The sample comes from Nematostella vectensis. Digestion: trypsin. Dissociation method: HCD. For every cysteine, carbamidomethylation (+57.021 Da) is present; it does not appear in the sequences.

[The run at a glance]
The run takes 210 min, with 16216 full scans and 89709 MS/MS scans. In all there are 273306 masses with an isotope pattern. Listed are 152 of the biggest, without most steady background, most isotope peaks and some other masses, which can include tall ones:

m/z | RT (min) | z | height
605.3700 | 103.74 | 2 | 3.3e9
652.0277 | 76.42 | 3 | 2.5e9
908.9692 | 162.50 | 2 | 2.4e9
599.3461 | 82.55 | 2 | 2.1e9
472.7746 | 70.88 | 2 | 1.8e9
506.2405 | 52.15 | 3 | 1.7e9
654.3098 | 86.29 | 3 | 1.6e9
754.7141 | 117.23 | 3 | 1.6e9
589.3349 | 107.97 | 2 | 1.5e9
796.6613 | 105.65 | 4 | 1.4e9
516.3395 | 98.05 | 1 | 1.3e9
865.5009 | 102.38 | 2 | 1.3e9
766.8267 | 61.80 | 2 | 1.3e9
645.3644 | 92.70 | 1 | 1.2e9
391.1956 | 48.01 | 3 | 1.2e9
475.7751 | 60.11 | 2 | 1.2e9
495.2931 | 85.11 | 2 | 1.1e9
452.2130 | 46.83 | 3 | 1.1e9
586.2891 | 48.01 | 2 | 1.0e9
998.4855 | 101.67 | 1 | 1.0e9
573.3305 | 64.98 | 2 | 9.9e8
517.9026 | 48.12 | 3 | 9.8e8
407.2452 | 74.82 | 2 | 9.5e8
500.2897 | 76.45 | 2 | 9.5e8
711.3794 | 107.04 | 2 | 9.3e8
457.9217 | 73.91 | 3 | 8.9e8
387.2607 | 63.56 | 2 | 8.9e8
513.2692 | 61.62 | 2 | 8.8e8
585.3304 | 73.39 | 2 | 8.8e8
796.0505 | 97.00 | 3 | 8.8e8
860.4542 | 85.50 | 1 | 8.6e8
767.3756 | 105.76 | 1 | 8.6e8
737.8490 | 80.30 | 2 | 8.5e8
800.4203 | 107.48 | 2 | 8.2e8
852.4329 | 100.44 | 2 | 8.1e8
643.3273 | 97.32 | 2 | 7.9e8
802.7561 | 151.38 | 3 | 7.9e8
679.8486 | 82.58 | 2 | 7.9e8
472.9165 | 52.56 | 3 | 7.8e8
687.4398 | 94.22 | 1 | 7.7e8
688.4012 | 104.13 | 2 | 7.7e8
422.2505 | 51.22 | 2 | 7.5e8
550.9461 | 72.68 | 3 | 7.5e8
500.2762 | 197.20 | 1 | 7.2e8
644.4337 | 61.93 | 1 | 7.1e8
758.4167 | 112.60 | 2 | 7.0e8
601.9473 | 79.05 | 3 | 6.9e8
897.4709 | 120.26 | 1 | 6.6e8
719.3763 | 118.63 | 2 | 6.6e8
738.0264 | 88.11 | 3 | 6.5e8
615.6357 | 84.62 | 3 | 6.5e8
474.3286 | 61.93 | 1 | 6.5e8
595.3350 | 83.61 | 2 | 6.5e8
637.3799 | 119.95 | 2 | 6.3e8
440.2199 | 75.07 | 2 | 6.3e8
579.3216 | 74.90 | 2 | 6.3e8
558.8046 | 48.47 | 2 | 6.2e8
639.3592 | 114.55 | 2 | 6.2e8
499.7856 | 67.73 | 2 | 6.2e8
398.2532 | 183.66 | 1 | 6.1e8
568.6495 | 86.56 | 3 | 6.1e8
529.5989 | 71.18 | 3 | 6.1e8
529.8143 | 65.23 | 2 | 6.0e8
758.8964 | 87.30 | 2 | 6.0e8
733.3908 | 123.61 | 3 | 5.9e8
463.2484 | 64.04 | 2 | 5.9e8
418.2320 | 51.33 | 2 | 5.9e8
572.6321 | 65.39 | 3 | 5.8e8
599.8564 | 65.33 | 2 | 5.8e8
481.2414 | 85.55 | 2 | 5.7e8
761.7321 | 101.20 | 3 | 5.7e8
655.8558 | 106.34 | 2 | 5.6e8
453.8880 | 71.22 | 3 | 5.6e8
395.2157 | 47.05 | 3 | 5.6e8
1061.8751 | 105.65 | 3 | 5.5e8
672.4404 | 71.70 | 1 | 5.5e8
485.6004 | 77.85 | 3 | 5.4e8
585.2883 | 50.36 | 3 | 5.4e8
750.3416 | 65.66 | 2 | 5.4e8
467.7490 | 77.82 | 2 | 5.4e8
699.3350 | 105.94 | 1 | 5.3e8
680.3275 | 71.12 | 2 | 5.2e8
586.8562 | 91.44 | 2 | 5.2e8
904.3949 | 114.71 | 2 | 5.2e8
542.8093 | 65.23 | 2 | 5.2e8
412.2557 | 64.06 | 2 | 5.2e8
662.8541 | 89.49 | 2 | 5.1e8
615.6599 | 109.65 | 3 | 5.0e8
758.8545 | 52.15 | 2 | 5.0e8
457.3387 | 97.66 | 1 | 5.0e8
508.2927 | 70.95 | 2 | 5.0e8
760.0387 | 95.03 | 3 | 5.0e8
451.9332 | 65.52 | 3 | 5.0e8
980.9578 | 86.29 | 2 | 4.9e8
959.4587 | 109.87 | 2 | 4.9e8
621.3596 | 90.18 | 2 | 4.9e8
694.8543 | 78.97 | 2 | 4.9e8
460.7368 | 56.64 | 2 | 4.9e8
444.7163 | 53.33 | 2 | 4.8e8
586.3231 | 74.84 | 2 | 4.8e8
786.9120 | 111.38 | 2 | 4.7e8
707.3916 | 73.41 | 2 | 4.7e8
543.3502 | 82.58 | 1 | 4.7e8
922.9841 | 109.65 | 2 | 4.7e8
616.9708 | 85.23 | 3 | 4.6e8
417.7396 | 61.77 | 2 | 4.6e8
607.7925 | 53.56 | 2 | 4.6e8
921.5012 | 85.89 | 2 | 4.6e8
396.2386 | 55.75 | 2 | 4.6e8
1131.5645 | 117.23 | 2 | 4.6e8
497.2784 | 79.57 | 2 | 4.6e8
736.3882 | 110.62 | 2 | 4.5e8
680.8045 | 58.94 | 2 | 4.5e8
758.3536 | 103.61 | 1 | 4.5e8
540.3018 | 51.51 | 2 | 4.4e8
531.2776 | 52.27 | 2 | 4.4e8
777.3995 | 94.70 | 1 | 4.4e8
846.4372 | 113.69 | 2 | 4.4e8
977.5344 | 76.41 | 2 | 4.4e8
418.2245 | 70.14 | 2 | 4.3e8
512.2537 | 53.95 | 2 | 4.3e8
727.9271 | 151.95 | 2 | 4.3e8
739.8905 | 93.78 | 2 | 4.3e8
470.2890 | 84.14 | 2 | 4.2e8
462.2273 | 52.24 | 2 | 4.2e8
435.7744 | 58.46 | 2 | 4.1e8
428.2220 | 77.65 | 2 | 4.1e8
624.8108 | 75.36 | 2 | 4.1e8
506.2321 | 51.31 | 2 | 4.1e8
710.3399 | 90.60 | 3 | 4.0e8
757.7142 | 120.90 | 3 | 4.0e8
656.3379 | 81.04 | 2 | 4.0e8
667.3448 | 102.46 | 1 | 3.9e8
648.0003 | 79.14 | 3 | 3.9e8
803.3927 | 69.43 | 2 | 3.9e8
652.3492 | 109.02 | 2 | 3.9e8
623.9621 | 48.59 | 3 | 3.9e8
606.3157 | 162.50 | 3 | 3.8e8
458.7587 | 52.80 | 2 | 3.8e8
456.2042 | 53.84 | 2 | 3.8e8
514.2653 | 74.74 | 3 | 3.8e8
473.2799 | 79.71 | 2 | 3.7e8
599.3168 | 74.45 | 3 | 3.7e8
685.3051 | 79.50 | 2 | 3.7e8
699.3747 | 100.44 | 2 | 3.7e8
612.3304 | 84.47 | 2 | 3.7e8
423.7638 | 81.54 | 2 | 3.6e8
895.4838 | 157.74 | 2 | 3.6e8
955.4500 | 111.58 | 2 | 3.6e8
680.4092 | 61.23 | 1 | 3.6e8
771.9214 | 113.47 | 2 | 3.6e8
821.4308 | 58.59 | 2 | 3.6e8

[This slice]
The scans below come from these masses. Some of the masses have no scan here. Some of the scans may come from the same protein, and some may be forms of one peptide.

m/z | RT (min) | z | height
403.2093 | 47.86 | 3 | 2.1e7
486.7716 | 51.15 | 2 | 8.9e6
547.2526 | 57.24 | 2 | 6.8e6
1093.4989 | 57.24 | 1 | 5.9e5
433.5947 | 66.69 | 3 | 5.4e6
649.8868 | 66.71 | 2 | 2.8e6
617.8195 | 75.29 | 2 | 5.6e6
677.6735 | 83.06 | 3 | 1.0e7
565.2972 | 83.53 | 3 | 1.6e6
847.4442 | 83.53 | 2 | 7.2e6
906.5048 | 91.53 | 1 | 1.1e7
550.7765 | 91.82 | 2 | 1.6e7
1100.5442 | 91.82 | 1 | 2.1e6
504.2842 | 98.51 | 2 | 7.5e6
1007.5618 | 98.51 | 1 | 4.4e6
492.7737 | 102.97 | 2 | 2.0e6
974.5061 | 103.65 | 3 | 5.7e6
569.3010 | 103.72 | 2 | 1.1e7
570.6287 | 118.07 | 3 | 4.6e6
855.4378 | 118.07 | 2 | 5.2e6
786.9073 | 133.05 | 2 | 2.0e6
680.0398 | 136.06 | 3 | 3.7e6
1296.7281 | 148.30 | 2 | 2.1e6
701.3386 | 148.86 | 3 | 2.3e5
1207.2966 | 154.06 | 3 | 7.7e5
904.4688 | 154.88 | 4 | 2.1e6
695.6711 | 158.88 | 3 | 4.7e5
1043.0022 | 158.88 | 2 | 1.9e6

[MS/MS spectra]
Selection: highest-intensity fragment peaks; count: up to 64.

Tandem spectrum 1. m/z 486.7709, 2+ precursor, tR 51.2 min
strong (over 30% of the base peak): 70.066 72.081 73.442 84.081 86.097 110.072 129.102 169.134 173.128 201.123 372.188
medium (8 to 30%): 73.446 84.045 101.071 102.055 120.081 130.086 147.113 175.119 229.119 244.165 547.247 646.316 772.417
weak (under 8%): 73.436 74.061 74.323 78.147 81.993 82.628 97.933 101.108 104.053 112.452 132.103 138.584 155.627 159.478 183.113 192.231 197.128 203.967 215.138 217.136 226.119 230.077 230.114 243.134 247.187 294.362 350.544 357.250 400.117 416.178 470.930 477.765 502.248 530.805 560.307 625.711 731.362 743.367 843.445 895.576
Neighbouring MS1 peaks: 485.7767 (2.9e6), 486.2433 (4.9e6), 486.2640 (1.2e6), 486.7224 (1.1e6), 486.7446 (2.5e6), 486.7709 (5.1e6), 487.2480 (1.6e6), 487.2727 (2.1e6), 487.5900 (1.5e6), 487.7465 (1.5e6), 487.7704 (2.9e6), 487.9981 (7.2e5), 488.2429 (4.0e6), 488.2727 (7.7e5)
Explained peaks:
147.11,y1
244.17,y2
357.25,y3
772.42,y7
201.12,b2
129.10,y1-H2O
130.09,y1-NH3
183.11,b2-H2O
74.06,a1
173.13,a2
477.77,p-H2O++
229.12,internal-DL
230.11,internal-TQ
416.18,internal-TQAD
70.07,imm(P)
72.08,imm(V)
84.05,imm(Q-NH3)
84.08,imm(K-NH3)
86.10,imm(L/I)
101.07,imm(Q)
101.11,imm(K)
Interpretation: TVTQADLPK
Match confidence: very low
Competing matches: none in contention

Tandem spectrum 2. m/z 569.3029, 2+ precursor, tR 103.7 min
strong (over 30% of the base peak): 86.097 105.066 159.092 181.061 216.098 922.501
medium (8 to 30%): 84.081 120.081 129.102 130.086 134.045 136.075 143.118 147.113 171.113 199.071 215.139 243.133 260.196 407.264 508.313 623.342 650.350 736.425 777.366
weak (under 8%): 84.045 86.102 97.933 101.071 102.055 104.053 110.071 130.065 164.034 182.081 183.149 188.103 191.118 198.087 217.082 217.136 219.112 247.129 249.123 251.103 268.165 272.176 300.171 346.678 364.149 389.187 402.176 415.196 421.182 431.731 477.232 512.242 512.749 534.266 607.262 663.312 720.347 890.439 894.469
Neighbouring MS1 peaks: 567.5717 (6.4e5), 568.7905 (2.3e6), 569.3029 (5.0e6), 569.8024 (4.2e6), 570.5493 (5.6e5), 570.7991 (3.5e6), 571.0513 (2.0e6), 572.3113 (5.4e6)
Explained peaks:
147.11,y1
508.31,y4
623.34,y5
736.43,y6
922.50,y7
216.10,b2
402.18,b3
777.37,b6
890.44,b7
129.10,y1-H2O
130.09,y1-NH3
198.09,b2-H2O
199.07,b2-NH3
188.10,a2
215.14,internal-LT
272.18,internal-WL-CO
300.17,internal-WL
415.20,internal-WLD
477.23,internal-DFLT
84.08,imm(K-NH3)
86.10,imm(L/I)
120.08,imm(F)
159.09,imm(W)
Interpretation: NTWLDFLTK
Match confidence: very high
Competing matches: none in contention

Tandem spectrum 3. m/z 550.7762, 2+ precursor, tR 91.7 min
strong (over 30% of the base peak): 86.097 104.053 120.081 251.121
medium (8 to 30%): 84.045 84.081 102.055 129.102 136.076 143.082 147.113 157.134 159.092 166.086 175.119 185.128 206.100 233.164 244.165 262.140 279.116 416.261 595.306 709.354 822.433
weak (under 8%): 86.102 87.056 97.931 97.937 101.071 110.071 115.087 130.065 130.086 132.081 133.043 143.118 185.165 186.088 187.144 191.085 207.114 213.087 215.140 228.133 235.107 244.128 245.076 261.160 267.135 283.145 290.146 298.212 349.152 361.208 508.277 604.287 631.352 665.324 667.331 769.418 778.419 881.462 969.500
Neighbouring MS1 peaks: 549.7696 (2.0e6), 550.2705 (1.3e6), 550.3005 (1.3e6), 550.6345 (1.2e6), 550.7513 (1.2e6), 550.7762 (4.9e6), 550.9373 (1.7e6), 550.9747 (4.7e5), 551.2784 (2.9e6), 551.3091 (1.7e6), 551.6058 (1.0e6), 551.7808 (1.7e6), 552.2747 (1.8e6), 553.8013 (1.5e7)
Explained peaks:
147.11,y1
262.14,y2
361.21,y3
508.28,y4
595.31,y5
709.35,y6
822.43,y7
969.50,y8
279.12,b2
129.10,y1-H2O
130.09,y1-NH3
244.13,y2-H2O
251.12,a2
207.11,internal-SF-CO
228.13,internal-LN
233.16,internal-FL-CO
235.11,internal-SF
261.16,internal-FL
349.15,internal-NSF
84.08,imm(K-NH3)
86.10,imm(L/I)
87.06,imm(N)
104.05,imm(M)
120.08,imm(F)
Interpretation: MFLNSFVDK
Match confidence: very high
Competing matches: none in contention

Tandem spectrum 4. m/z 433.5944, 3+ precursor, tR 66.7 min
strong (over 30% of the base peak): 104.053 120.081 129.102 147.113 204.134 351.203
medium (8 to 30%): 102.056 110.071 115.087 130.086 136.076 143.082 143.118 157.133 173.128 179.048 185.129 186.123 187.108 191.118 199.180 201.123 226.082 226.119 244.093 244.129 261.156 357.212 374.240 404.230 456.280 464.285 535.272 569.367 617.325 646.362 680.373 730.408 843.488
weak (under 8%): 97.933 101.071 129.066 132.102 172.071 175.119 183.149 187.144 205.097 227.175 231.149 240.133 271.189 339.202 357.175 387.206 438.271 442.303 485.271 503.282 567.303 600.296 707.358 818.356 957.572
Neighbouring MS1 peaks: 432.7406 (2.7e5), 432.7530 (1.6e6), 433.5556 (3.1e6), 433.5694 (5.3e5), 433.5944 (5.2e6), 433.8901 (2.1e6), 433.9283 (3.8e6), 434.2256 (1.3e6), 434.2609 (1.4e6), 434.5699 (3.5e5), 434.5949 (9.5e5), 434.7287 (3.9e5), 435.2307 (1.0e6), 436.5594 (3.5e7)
Explained peaks:
147.11,y1
261.16,y2
374.24,y3
503.28,y4
617.33,y5
730.41,y6
843.49,y7
456.28,b4
569.37,b5
129.10,y1-H2O
130.09,y1-NH3
244.13,y2-NH3
357.21,y3-NH3
485.27,y4-H2O
600.30,y5-NH3
438.27,b4-H2O
187.11,a2
357.18,internal-INE
102.06,imm(E)
Interpretation: VDKLIINELNK
Match confidence: very high
Competing matches: none in contention

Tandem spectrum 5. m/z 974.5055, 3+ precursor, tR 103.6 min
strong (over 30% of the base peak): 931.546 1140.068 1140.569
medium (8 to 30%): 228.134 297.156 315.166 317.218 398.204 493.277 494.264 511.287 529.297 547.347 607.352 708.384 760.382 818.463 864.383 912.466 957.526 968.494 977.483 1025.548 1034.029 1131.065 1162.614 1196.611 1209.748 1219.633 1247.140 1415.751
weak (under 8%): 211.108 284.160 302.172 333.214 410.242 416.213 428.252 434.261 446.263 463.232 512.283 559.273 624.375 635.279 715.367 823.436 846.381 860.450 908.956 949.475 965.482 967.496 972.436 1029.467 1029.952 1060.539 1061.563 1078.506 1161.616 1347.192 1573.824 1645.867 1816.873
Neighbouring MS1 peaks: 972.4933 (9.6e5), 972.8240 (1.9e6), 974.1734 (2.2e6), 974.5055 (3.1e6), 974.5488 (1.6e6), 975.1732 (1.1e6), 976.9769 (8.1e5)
Explained peaks:
333.21,y3
434.26,y4
547.35,y5
912.47,y8
1025.55,y9
1162.61,y10
1219.63,y11
1415.75,y13
708.38,y13++
1573.82,y15
908.96,y18++
977.48,y19++
1034.03,y20++
1140.07,y22++
1196.61,y23++
1247.14,y24++
1347.19,y26++
228.13,b2
315.17,b3
428.25,b4
529.30,b5
1161.62,b11
1131.07,y22-H2O++
211.11,b2-NH3
297.16,b3-H2O
410.24,b4-H2O
511.29,b5-H2O
624.38,b6-H2O
968.49,p-NH3+++
284.16,internal-SLT-H2O
302.17,internal-SLT
416.21,internal-NSLT
463.23,internal-PDIH
635.28,internal-PDIHGD
1140.57,y22++ 13C
Interpretation: LNSLTIPDIHGDAGTPVGHISYDLTSVK picked at isotope +1
Match confidence: very high
Competing matches: none in contention

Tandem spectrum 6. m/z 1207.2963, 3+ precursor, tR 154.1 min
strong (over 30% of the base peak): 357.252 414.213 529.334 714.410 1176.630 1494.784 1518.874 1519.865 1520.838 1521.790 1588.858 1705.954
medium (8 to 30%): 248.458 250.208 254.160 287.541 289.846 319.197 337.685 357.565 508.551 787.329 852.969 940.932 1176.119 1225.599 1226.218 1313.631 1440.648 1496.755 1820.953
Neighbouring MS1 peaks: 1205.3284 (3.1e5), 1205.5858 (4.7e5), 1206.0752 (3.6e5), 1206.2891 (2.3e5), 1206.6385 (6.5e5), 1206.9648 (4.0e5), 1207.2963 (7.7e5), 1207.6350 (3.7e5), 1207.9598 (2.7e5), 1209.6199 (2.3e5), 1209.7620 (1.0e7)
Explained peaks:
319.20,y3
529.33,y5
714.41,y7
1518.87,y15
852.97,y16++
1176.12,y22++
414.21,b3
1176.63,y22++ 13C
1519.87,y15 13C
Interpretation: NIWYTSTTEAVYAIALDWPSSGHLLLGQPITAK picked at isotope +3
Match confidence: low
Competing matches: none in contention

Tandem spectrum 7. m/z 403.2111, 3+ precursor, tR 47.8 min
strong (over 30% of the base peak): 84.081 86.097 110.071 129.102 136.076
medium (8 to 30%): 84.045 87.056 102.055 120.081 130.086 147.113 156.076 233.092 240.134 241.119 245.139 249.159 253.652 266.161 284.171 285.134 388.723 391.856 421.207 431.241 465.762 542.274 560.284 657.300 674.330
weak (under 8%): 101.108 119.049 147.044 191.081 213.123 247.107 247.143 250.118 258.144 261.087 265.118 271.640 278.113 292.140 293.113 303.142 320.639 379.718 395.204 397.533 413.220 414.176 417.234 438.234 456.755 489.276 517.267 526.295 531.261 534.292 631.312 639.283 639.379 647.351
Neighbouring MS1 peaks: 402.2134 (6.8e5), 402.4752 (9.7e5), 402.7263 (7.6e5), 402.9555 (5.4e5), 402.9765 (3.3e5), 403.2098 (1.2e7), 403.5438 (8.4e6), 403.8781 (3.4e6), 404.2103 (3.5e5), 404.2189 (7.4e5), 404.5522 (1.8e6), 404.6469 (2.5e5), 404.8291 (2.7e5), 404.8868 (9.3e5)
Explained peaks:
147.11,y1
284.17,y2
526.30,y4
639.38,y5
388.72,y6++
417.23,y7++
465.76,y8++
278.11,b2
531.26,b9++
129.10,y1-H2O
130.09,y1-NH3
266.16,y2-H2O
395.20,y3-H2O
379.72,y6-H2O++
456.76,y8-H2O++
261.09,b2-NH3
414.18,b4-H2O
250.12,a2
397.53,p-NH3+++
292.14,internal-PGH
647.35,internal-PGHLIE
84.05,imm(E-H2O)
84.08,imm(K-NH3)
86.10,imm(L/I)
87.06,imm(N)
101.11,imm(K)
102.06,imm(E)
110.07,imm(H)
136.08,imm(Y)
Interpretation: YNPGHLIEHK
Match confidence: very high
Competing matches: none in contention

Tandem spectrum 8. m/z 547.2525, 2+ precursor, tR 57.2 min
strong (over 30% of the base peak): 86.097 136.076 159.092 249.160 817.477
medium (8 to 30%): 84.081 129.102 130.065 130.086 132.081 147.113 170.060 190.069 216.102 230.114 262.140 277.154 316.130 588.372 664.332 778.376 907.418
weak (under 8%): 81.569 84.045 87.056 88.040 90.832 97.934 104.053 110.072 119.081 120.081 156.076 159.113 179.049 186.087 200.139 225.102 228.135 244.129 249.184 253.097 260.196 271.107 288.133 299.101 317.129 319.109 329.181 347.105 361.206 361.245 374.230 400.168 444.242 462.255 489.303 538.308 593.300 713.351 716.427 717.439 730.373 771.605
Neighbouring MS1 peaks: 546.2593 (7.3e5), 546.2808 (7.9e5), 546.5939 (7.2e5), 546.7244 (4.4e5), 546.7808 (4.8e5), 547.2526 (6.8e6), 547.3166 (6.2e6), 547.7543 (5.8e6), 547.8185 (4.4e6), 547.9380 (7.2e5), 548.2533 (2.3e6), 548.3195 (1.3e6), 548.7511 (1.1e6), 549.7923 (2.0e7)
Explained peaks:
147.11,y1
262.14,y2
361.21,y3
462.26,y4
593.30,y5
664.33,y6
778.38,y7
907.42,y8
316.13,b2
129.10,y1-H2O
130.09,y1-NH3
244.13,y2-H2O
444.24,y4-H2O
288.13,a2
317.13,internal-NAM
84.05,imm(E-H2O)
84.08,imm(K-NH3)
87.06,imm(N)
88.04,imm(D)
104.05,imm(M)
159.09,imm(W)
Interpretation: WENAMTVDK
Match confidence: very high
Competing matches: none in contention

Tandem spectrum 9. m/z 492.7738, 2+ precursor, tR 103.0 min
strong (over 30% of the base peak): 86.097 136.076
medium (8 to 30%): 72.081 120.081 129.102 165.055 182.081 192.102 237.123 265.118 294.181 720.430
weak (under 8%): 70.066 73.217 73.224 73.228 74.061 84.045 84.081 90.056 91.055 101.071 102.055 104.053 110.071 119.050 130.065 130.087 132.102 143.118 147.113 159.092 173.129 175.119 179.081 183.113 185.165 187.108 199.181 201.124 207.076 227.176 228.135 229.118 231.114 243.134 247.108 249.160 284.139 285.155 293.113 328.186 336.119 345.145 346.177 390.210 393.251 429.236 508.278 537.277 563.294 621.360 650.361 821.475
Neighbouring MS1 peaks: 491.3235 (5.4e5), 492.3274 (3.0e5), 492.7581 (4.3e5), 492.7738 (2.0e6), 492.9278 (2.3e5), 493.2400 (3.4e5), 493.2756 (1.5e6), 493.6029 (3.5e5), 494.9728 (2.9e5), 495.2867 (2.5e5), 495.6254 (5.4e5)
Explained peaks:
147.11,y1
294.18,y2
393.25,y3
508.28,y4
621.36,y5
720.43,y6
821.48,y7
265.12,b2
129.10,y1-H2O
130.09,y1-NH3
247.11,b2-H2O
346.18,b3-H2O
237.12,a2
173.13,internal-TV-CO
183.11,internal-TV-H2O
201.12,internal-TV
229.12,internal-LD
328.19,internal-VLD
429.24,internal-TVLD
72.08,imm(V)
74.06,imm(T)
84.08,imm(K-NH3)
86.10,imm(L/I)
120.08,imm(F)
136.08,imm(Y)
Interpretation: YTVLDVFK
Match confidence: very high
Competing matches: none in contention

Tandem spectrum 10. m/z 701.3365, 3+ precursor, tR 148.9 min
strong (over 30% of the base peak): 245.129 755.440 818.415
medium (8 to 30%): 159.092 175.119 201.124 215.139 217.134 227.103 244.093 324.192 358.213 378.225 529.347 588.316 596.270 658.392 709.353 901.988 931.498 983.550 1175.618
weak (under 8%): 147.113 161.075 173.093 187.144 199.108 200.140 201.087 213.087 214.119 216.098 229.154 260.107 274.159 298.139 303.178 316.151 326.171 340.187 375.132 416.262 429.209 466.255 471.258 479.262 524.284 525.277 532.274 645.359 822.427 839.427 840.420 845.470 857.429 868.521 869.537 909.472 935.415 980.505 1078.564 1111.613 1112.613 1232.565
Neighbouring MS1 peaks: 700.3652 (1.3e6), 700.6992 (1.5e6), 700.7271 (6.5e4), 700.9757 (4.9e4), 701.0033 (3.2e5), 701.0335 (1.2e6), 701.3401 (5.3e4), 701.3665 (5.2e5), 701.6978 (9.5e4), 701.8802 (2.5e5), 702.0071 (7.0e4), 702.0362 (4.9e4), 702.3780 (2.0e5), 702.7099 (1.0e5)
Explained peaks:
147.11,y1
596.27,y6
709.35,y7
909.47,y9
980.51,y10
201.09,b2
935.42,b8
200.14,y2-H2O
201.12,y2-NH3
532.27,y6-CH4SO
645.36,y7-CH4SO
845.47,y9-CH4SO
173.09,a2
159.09,imm(W)
Interpretation: AEFFDPDIWASLISM[+15.9949]SGAK picked at isotope +1
Match confidence: high
Competing matches: none in contention

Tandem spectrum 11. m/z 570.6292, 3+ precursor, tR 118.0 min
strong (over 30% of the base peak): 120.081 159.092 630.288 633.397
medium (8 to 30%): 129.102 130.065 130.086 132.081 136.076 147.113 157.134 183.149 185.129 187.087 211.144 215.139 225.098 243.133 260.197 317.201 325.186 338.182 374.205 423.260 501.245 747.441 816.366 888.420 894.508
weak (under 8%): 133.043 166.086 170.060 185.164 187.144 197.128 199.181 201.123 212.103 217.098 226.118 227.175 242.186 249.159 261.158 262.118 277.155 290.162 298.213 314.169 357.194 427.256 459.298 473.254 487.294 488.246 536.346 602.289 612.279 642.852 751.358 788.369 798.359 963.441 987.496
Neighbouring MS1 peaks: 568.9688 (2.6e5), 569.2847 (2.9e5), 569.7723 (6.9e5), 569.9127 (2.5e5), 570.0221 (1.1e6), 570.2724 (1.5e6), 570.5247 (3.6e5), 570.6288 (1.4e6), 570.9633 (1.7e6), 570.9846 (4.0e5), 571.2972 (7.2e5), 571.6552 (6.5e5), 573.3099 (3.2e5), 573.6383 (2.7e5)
Explained peaks:
147.11,y1
260.20,y2
423.26,y3
536.35,y4
633.40,y5
317.20,y5++
747.44,y6
894.51,y7
225.10,b2
338.18,b3
501.25,b4
630.29,b5
816.37,b6
963.44,b7
129.10,y1-H2O
130.09,y1-NH3
242.19,y2-H2O
612.28,b5-H2O
798.36,b6-H2O
473.25,a4
602.29,a5
788.37,a6
183.15,internal-PL-CO
201.12,internal-SL
211.14,internal-PL
212.10,internal-NP
249.16,internal-LY-CO
262.12,internal-FN
277.16,internal-LY
325.19,internal-NPL
374.21,internal-PLY
487.29,internal-PLYL
120.08,imm(F)
136.08,imm(Y)
159.09,imm(W)
Interpretation: HSLYEWFNPLYLK
Match confidence: very high
Competing matches: none in contention

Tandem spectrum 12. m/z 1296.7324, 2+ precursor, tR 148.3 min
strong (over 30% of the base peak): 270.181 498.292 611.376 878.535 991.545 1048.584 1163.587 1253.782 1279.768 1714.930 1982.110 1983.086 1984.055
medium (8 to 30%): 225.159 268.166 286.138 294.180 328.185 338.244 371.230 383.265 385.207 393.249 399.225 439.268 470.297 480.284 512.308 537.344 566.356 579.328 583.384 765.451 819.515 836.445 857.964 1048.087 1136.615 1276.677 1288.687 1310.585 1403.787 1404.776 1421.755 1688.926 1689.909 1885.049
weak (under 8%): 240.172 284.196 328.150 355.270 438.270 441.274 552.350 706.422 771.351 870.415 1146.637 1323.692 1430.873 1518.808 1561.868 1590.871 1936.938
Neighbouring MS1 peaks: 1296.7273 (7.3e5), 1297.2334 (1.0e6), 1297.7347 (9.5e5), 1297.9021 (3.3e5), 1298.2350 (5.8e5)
Explained peaks:
294.18,y2
393.25,y3
579.33,y4
836.45,y6
1163.59,y9
1276.68,y10
1404.78,y11
1518.81,y12
1714.93,y14
857.96,y14++
1885.05,y16
991.55,y17++
1048.09,y18++
270.18,b3
383.27,b4
498.29,b5
611.38,b6
765.45,b8
878.54,b9
480.28,b5-H2O
355.27,a4
470.30,a5
583.38,a6
268.17,internal-IPG
328.15,internal-PTE
328.19,internal-VID
439.27,internal-PVNK
552.35,internal-PVNKL
771.35,internal-PTEWAW
1048.58,y18++ 13C
Interpretation: GIVIDIPGIPVNKLPTEWAWVFK
Match confidence: very high
Competing matches: none in contention

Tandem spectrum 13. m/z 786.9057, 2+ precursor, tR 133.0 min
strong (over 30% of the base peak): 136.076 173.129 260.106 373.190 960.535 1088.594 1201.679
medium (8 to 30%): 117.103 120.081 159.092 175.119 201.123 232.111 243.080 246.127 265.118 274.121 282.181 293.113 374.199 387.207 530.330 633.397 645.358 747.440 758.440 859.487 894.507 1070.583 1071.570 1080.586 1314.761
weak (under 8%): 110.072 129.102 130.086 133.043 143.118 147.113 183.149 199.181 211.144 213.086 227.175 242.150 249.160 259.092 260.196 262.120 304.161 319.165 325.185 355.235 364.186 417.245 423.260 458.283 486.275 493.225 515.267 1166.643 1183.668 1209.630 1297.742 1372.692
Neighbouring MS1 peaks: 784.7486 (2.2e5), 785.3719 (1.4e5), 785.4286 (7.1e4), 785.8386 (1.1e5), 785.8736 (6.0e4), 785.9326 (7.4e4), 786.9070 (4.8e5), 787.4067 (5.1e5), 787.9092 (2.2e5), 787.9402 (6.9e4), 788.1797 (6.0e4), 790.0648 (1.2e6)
Against scan 11, the neutral mass is about 137.07 Da lighter. Recurring here: scan 11's y1, y2, y3, y5, y6 and y7. Shifted by that mass: scan 11's b4 to 364.19 (b3 here), b5 to 493.23 (b4 here).
Explained peaks:
147.11,y1
260.20,y2
423.26,y3
633.40,y5
747.44,y6
894.51,y7
1080.59,y8
1209.63,y9
1372.69,y10
201.12,b2
364.19,b3
493.23,b4
129.10,y1-H2O
130.09,y1-NH3
173.13,a2
325.19,internal-NPL
120.08,imm(F)
136.08,imm(Y)
159.09,imm(W)
Interpretation: SLYEWFNPLYLK
Match confidence: very high
Competing matches: none in contention

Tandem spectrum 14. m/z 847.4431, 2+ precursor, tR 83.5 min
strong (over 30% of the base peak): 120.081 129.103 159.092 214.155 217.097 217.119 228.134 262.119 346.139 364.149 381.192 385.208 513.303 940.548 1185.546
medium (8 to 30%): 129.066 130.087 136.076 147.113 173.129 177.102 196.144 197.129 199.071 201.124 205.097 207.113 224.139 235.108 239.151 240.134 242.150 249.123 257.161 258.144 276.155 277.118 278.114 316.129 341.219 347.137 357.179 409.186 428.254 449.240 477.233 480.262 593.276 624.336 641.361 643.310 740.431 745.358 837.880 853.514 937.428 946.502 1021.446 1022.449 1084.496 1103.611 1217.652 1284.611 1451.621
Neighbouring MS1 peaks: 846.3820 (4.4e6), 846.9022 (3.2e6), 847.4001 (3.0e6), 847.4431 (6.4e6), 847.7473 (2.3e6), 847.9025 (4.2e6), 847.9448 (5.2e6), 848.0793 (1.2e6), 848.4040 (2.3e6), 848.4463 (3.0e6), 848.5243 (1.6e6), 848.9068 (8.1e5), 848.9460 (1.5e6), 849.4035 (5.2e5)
Explained peaks:
217.12,y2
385.21,y4
513.30,y5
641.36,y6
740.43,y7
853.51,y8
940.55,y9
1103.61,y10
1217.65,y11
235.11,b2
364.15,b3
477.23,b4
624.34,y6-NH3
217.10,b2-H2O
346.14,b3-H2O
937.43,b8-NH3
207.11,a2
449.24,a4
173.13,internal-SL-CO
201.12,internal-SL
228.13,internal-IN
257.16,internal-QK
278.11,internal-NY
341.22,internal-LVQ
357.18,internal-EIN
428.25,internal-SLVQ
120.08,imm(F)
136.08,imm(Y)
Interpretation: FSEINYSLVQKPAPT
Match confidence: very high
Competing matches: none in contention

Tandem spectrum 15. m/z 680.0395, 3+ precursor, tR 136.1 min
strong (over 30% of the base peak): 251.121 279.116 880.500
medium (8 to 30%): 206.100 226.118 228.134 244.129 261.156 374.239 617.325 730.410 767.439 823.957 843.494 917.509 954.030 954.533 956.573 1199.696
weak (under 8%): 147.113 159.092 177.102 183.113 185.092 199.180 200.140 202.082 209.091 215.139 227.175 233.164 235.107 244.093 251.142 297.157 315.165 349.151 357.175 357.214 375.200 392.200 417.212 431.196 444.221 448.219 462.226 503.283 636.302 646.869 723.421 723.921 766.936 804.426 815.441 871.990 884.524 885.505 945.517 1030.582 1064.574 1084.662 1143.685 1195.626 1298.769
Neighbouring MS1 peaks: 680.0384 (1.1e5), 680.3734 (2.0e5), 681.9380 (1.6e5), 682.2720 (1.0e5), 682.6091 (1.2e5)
Compared with scan 4, the neutral mass is about 739.34 Da heavier. Recurring here: that scan's y1, y2, y3, y4, y5, y6 and y7. Shifted by that mass: that scan's b4 to 1195.63 (b10 here).
Explained peaks:
147.11,y1
261.16,y2
374.24,y3
503.28,y4
617.33,y5
730.41,y6
843.49,y7
956.57,y8
1084.66,y9
1199.70,y10
1298.77,y11
723.42,y12++
766.94,y13++
823.96,y14++
880.50,y15++
954.03,y16++
279.12,b2
392.20,b3
1195.63,b10
244.13,y2-NH3
357.21,y3-NH3
815.44,y14-NH3++
871.99,y15-NH3++
945.52,y16-NH3++
251.12,a2
199.18,internal-LI-CO
200.14,internal-LN-CO
202.08,internal-NS
227.18,internal-LI
228.13,internal-LN
235.11,internal-SF
244.09,internal-NE
297.16,internal-LNS-H2O
315.17,internal-LNS
349.15,internal-NSF
357.18,internal-INE
375.20,internal-FLN
448.22,internal-NSFV
767.44,y13++ 13C
954.53,y16++ 13C
Interpretation: MFLNSFVDKLIINELNK
Match confidence: very high
Competing matches: none in contention

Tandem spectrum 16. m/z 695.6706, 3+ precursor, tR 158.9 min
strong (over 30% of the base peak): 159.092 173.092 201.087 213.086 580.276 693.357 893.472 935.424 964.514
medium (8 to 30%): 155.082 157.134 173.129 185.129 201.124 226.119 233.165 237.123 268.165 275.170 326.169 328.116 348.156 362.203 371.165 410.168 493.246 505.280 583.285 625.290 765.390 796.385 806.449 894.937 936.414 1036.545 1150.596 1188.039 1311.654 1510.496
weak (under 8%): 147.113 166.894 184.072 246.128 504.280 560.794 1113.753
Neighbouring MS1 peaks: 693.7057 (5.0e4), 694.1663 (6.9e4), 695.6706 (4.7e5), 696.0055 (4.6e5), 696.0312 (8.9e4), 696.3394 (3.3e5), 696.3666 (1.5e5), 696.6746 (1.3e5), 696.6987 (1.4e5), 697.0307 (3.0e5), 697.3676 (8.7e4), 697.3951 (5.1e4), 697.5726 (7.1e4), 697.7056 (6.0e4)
Explained peaks:
147.11,y1
275.17,y3
362.20,y4
493.25,y5
580.28,y6
693.36,y7
806.45,y8
893.47,y9
964.51,y10
1150.60,y11
201.09,b2
348.16,b3
935.42,b8
201.12,y2-NH3
173.09,a2
213.09,internal-DP
326.17,internal-PDI
328.12,internal-DPD
410.17,internal-FFD
583.29,internal-PDIWA
159.09,imm(W)
Interpretation: AEFFDPDIWASLISMSGAK
Match confidence: very high
Competing matches: none in contention

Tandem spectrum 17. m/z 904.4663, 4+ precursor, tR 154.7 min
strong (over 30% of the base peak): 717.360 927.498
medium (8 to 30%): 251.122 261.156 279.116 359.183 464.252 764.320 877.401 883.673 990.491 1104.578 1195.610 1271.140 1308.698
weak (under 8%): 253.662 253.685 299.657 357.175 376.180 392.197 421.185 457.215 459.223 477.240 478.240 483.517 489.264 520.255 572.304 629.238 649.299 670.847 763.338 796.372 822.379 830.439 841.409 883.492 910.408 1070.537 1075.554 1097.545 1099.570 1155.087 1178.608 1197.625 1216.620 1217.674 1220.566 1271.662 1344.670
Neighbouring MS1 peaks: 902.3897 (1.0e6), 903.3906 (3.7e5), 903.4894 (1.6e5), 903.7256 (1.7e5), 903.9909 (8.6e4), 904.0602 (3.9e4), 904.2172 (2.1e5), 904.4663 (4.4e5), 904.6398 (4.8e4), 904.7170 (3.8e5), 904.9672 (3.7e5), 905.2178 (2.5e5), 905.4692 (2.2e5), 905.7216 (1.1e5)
Explained peaks:
261.16,y3
376.18,y4
489.26,y5
717.36,y7
359.18,y7++
830.44,y8
927.50,y9
464.25,y9++
1097.55,y20++
279.12,b2
392.20,b3
1195.61,b10
1308.70,b11
1178.61,b20++
1271.14,b22++
1344.67,b23++
822.38,b7-NH3
251.12,a2
357.18,internal-ELN
457.22,internal-PMID
Interpretation: MFLNSFVDKLIIN[+0.9840]ELNKYGDQGFPLPMIDGGK
Match confidence: very low
Competing matches: MFLNSFVDKLIINELN[+0.9840]KYGDQGFPLPMIDGGK - very low; MFLNSFVDKLIINELNKYGDQ[+0.9840]GFPLPMIDGGK - very low

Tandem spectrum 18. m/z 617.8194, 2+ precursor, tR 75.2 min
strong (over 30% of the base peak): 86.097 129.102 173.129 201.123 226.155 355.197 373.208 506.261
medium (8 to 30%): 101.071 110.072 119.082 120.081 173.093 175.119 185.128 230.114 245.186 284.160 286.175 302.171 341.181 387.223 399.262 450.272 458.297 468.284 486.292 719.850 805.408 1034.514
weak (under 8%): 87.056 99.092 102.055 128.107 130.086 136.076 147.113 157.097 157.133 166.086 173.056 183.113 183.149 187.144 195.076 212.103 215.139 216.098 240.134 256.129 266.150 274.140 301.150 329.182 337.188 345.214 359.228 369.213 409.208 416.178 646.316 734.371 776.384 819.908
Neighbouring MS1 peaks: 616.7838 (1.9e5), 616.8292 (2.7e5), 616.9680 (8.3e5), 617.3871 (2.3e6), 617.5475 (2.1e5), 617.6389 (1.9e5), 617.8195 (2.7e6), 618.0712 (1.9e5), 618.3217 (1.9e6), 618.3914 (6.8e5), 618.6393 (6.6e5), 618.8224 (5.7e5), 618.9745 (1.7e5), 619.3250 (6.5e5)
Explained peaks:
166.09,y1
409.21,y3
506.26,y4
734.37,y6
805.41,y7
1034.51,y9
201.12,b2
302.17,b3
183.11,b2-H2O
284.16,b3-H2O
173.13,a2
301.15,internal-TQA
329.18,internal-VTQ
341.18,internal-PKD
416.18,internal-TQAD
86.10,imm(L/I)
101.07,imm(Q)
120.08,imm(F)
Interpretation: TVTQADLPKDF
Match confidence: very high
Competing matches: none in contention

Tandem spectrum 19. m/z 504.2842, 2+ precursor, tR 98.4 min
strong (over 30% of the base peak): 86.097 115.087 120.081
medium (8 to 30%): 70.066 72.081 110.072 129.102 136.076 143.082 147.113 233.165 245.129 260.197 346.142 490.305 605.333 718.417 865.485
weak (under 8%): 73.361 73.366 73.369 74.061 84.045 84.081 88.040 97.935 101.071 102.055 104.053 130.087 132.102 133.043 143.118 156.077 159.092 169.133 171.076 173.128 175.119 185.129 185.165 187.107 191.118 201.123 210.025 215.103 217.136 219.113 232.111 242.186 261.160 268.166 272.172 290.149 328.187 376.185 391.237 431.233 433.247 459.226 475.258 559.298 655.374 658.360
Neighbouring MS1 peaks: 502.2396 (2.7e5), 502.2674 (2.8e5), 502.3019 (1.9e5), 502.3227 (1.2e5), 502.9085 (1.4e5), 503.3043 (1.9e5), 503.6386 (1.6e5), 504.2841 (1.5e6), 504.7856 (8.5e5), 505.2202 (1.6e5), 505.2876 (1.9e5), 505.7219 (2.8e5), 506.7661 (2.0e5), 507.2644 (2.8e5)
Explained peaks:
147.11,y1
260.20,y2
391.24,y3
490.31,y4
605.33,y5
718.42,y6
865.49,y7
433.25,y7++
143.08,b2
290.15,b3
129.10,y1-H2O
130.09,y1-NH3
242.19,y2-H2O
115.09,a2
187.11,internal-DV-CO
191.12,internal-AF-CO
215.10,internal-DV
219.11,internal-AF
233.17,internal-FL-CO
261.16,internal-FL
328.19,internal-LDV
346.14,internal-DVM
376.19,internal-FLD
459.23,internal-LDVM
475.26,internal-FLDV
72.08,imm(V)
84.08,imm(K-NH3)
86.10,imm(L/I)
88.04,imm(D)
104.05,imm(M)
120.08,imm(F)
Interpretation: AAFLDVMIK
Match confidence: very high
Competing matches: none in contention

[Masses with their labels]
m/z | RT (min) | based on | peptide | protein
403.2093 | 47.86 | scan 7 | YNPGHLIEHK | alpha-L-fucosidase (A7RLD1)
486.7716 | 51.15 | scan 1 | TVTQADLPK (only a guess) | Bactericidal permeability-increasing protein (A7SGM5), if the peptide is right
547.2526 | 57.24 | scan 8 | WENAMTVDK | alpha-L-fucosidase (A7RLD1)
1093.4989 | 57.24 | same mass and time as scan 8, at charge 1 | WENAMTVDK | alpha-L-fucosidase (A7RLD1)
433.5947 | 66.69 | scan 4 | VDKLIINELNK | Bactericidal permeability-increasing protein (A7SGM5)
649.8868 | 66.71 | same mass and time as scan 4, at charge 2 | VDKLIINELNK | Bactericidal permeability-increasing protein (A7SGM5)
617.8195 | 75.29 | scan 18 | TVTQADLPKDF | Bactericidal permeability-increasing protein (A7SGM5)
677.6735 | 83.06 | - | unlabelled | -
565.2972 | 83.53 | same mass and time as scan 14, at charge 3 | FSEINYSLVQKPAPT | Bactericidal permeability-increasing protein (A7SGM5)
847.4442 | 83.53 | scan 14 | FSEINYSLVQKPAPT | Bactericidal permeability-increasing protein (A7SGM5)
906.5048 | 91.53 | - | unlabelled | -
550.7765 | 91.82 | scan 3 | MFLNSFVDK | Bactericidal permeability-increasing protein (A7SGM5)
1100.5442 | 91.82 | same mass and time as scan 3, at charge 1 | MFLNSFVDK | Bactericidal permeability-increasing protein (A7SGM5)
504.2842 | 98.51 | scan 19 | AAFLDVMIK | Bactericidal permeability-increasing protein (A7SGM5)
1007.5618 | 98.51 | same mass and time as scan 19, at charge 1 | AAFLDVMIK | Bactericidal permeability-increasing protein (A7SGM5)
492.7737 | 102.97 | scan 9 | YTVLDVFK | Cyclin-D1-binding protein 1 homolog (A7RRG2)
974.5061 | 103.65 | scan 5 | LNSLTIPDIHGDAGTPVGHISYDLTSVK picked at isotope +1 | Bactericidal permeability-increasing protein (A7SGM5)
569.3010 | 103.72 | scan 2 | NTWLDFLTK | Cyclin-D1-binding protein 1 homolog (A7RRG2)
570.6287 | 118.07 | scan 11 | HSLYEWFNPLYLK | alpha-L-fucosidase (A7RLD1)
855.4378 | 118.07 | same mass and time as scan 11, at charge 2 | HSLYEWFNPLYLK | alpha-L-fucosidase (A7RLD1)
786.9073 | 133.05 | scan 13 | SLYEWFNPLYLK | alpha-L-fucosidase (A7RLD1)
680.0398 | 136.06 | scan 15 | MFLNSFVDKLIINELNK | Bactericidal permeability-increasing protein (A7SGM5)
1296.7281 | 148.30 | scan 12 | GIVIDIPGIPVNKLPTEWAWVFK | alpha-L-fucosidase (A7RLD1)
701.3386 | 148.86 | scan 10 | AEFFDPDIWASLISM[+15.9949]SGAK picked at isotope +1 | alpha-L-fucosidase (A7RLD1)
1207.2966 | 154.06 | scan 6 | NIWYTSTTEAVYAIALDWPSSGHLLLGQPITAK picked at isotope +3 (uncertain) | alpha-L-fucosidase (A7RLD1), if the peptide is right
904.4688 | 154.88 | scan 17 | MFLNSFVDKLIIN[+0.9840]ELNKYGDQGFPLPMIDGGK (only a guess) | Bactericidal permeability-increasing protein (A7SGM5), if the peptide is right
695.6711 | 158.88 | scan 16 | AEFFDPDIWASLISMSGAK | alpha-L-fucosidase (A7RLD1)
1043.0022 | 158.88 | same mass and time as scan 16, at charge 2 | AEFFDPDIWASLISMSGAK | alpha-L-fucosidase (A7RLD1)

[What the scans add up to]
- Scans 2 and 9: 2 peptides of Cyclin-D1-binding protein 1 homolog (NEMVEDRAFT_v1g161869, A7RRG2). These scans cover residues 113-120 and 263-271 of its 288 residues.
- Scans 3, 4, 5, 14, 15, 18 and 19: 7 peptides of Bactericidal permeability-increasing protein (NEMVEDRAFT_v1g170435, A7SGM5). These scans cover residues 48-75, 221-244, 298-308 and 424-440 of its 500 residues. Scans 1 and 17 may belong here too.
- Scans 7, 8, 10, 11, 12, 13 and 16: 6 peptides of alpha-L-fucosidase (NEMVEDRAFT_v1g198796, A7RLD1). These scans cover residues 101-119, 173-185, 273-291 and 429-451 of its 456 residues. Scan 6 may belong here too.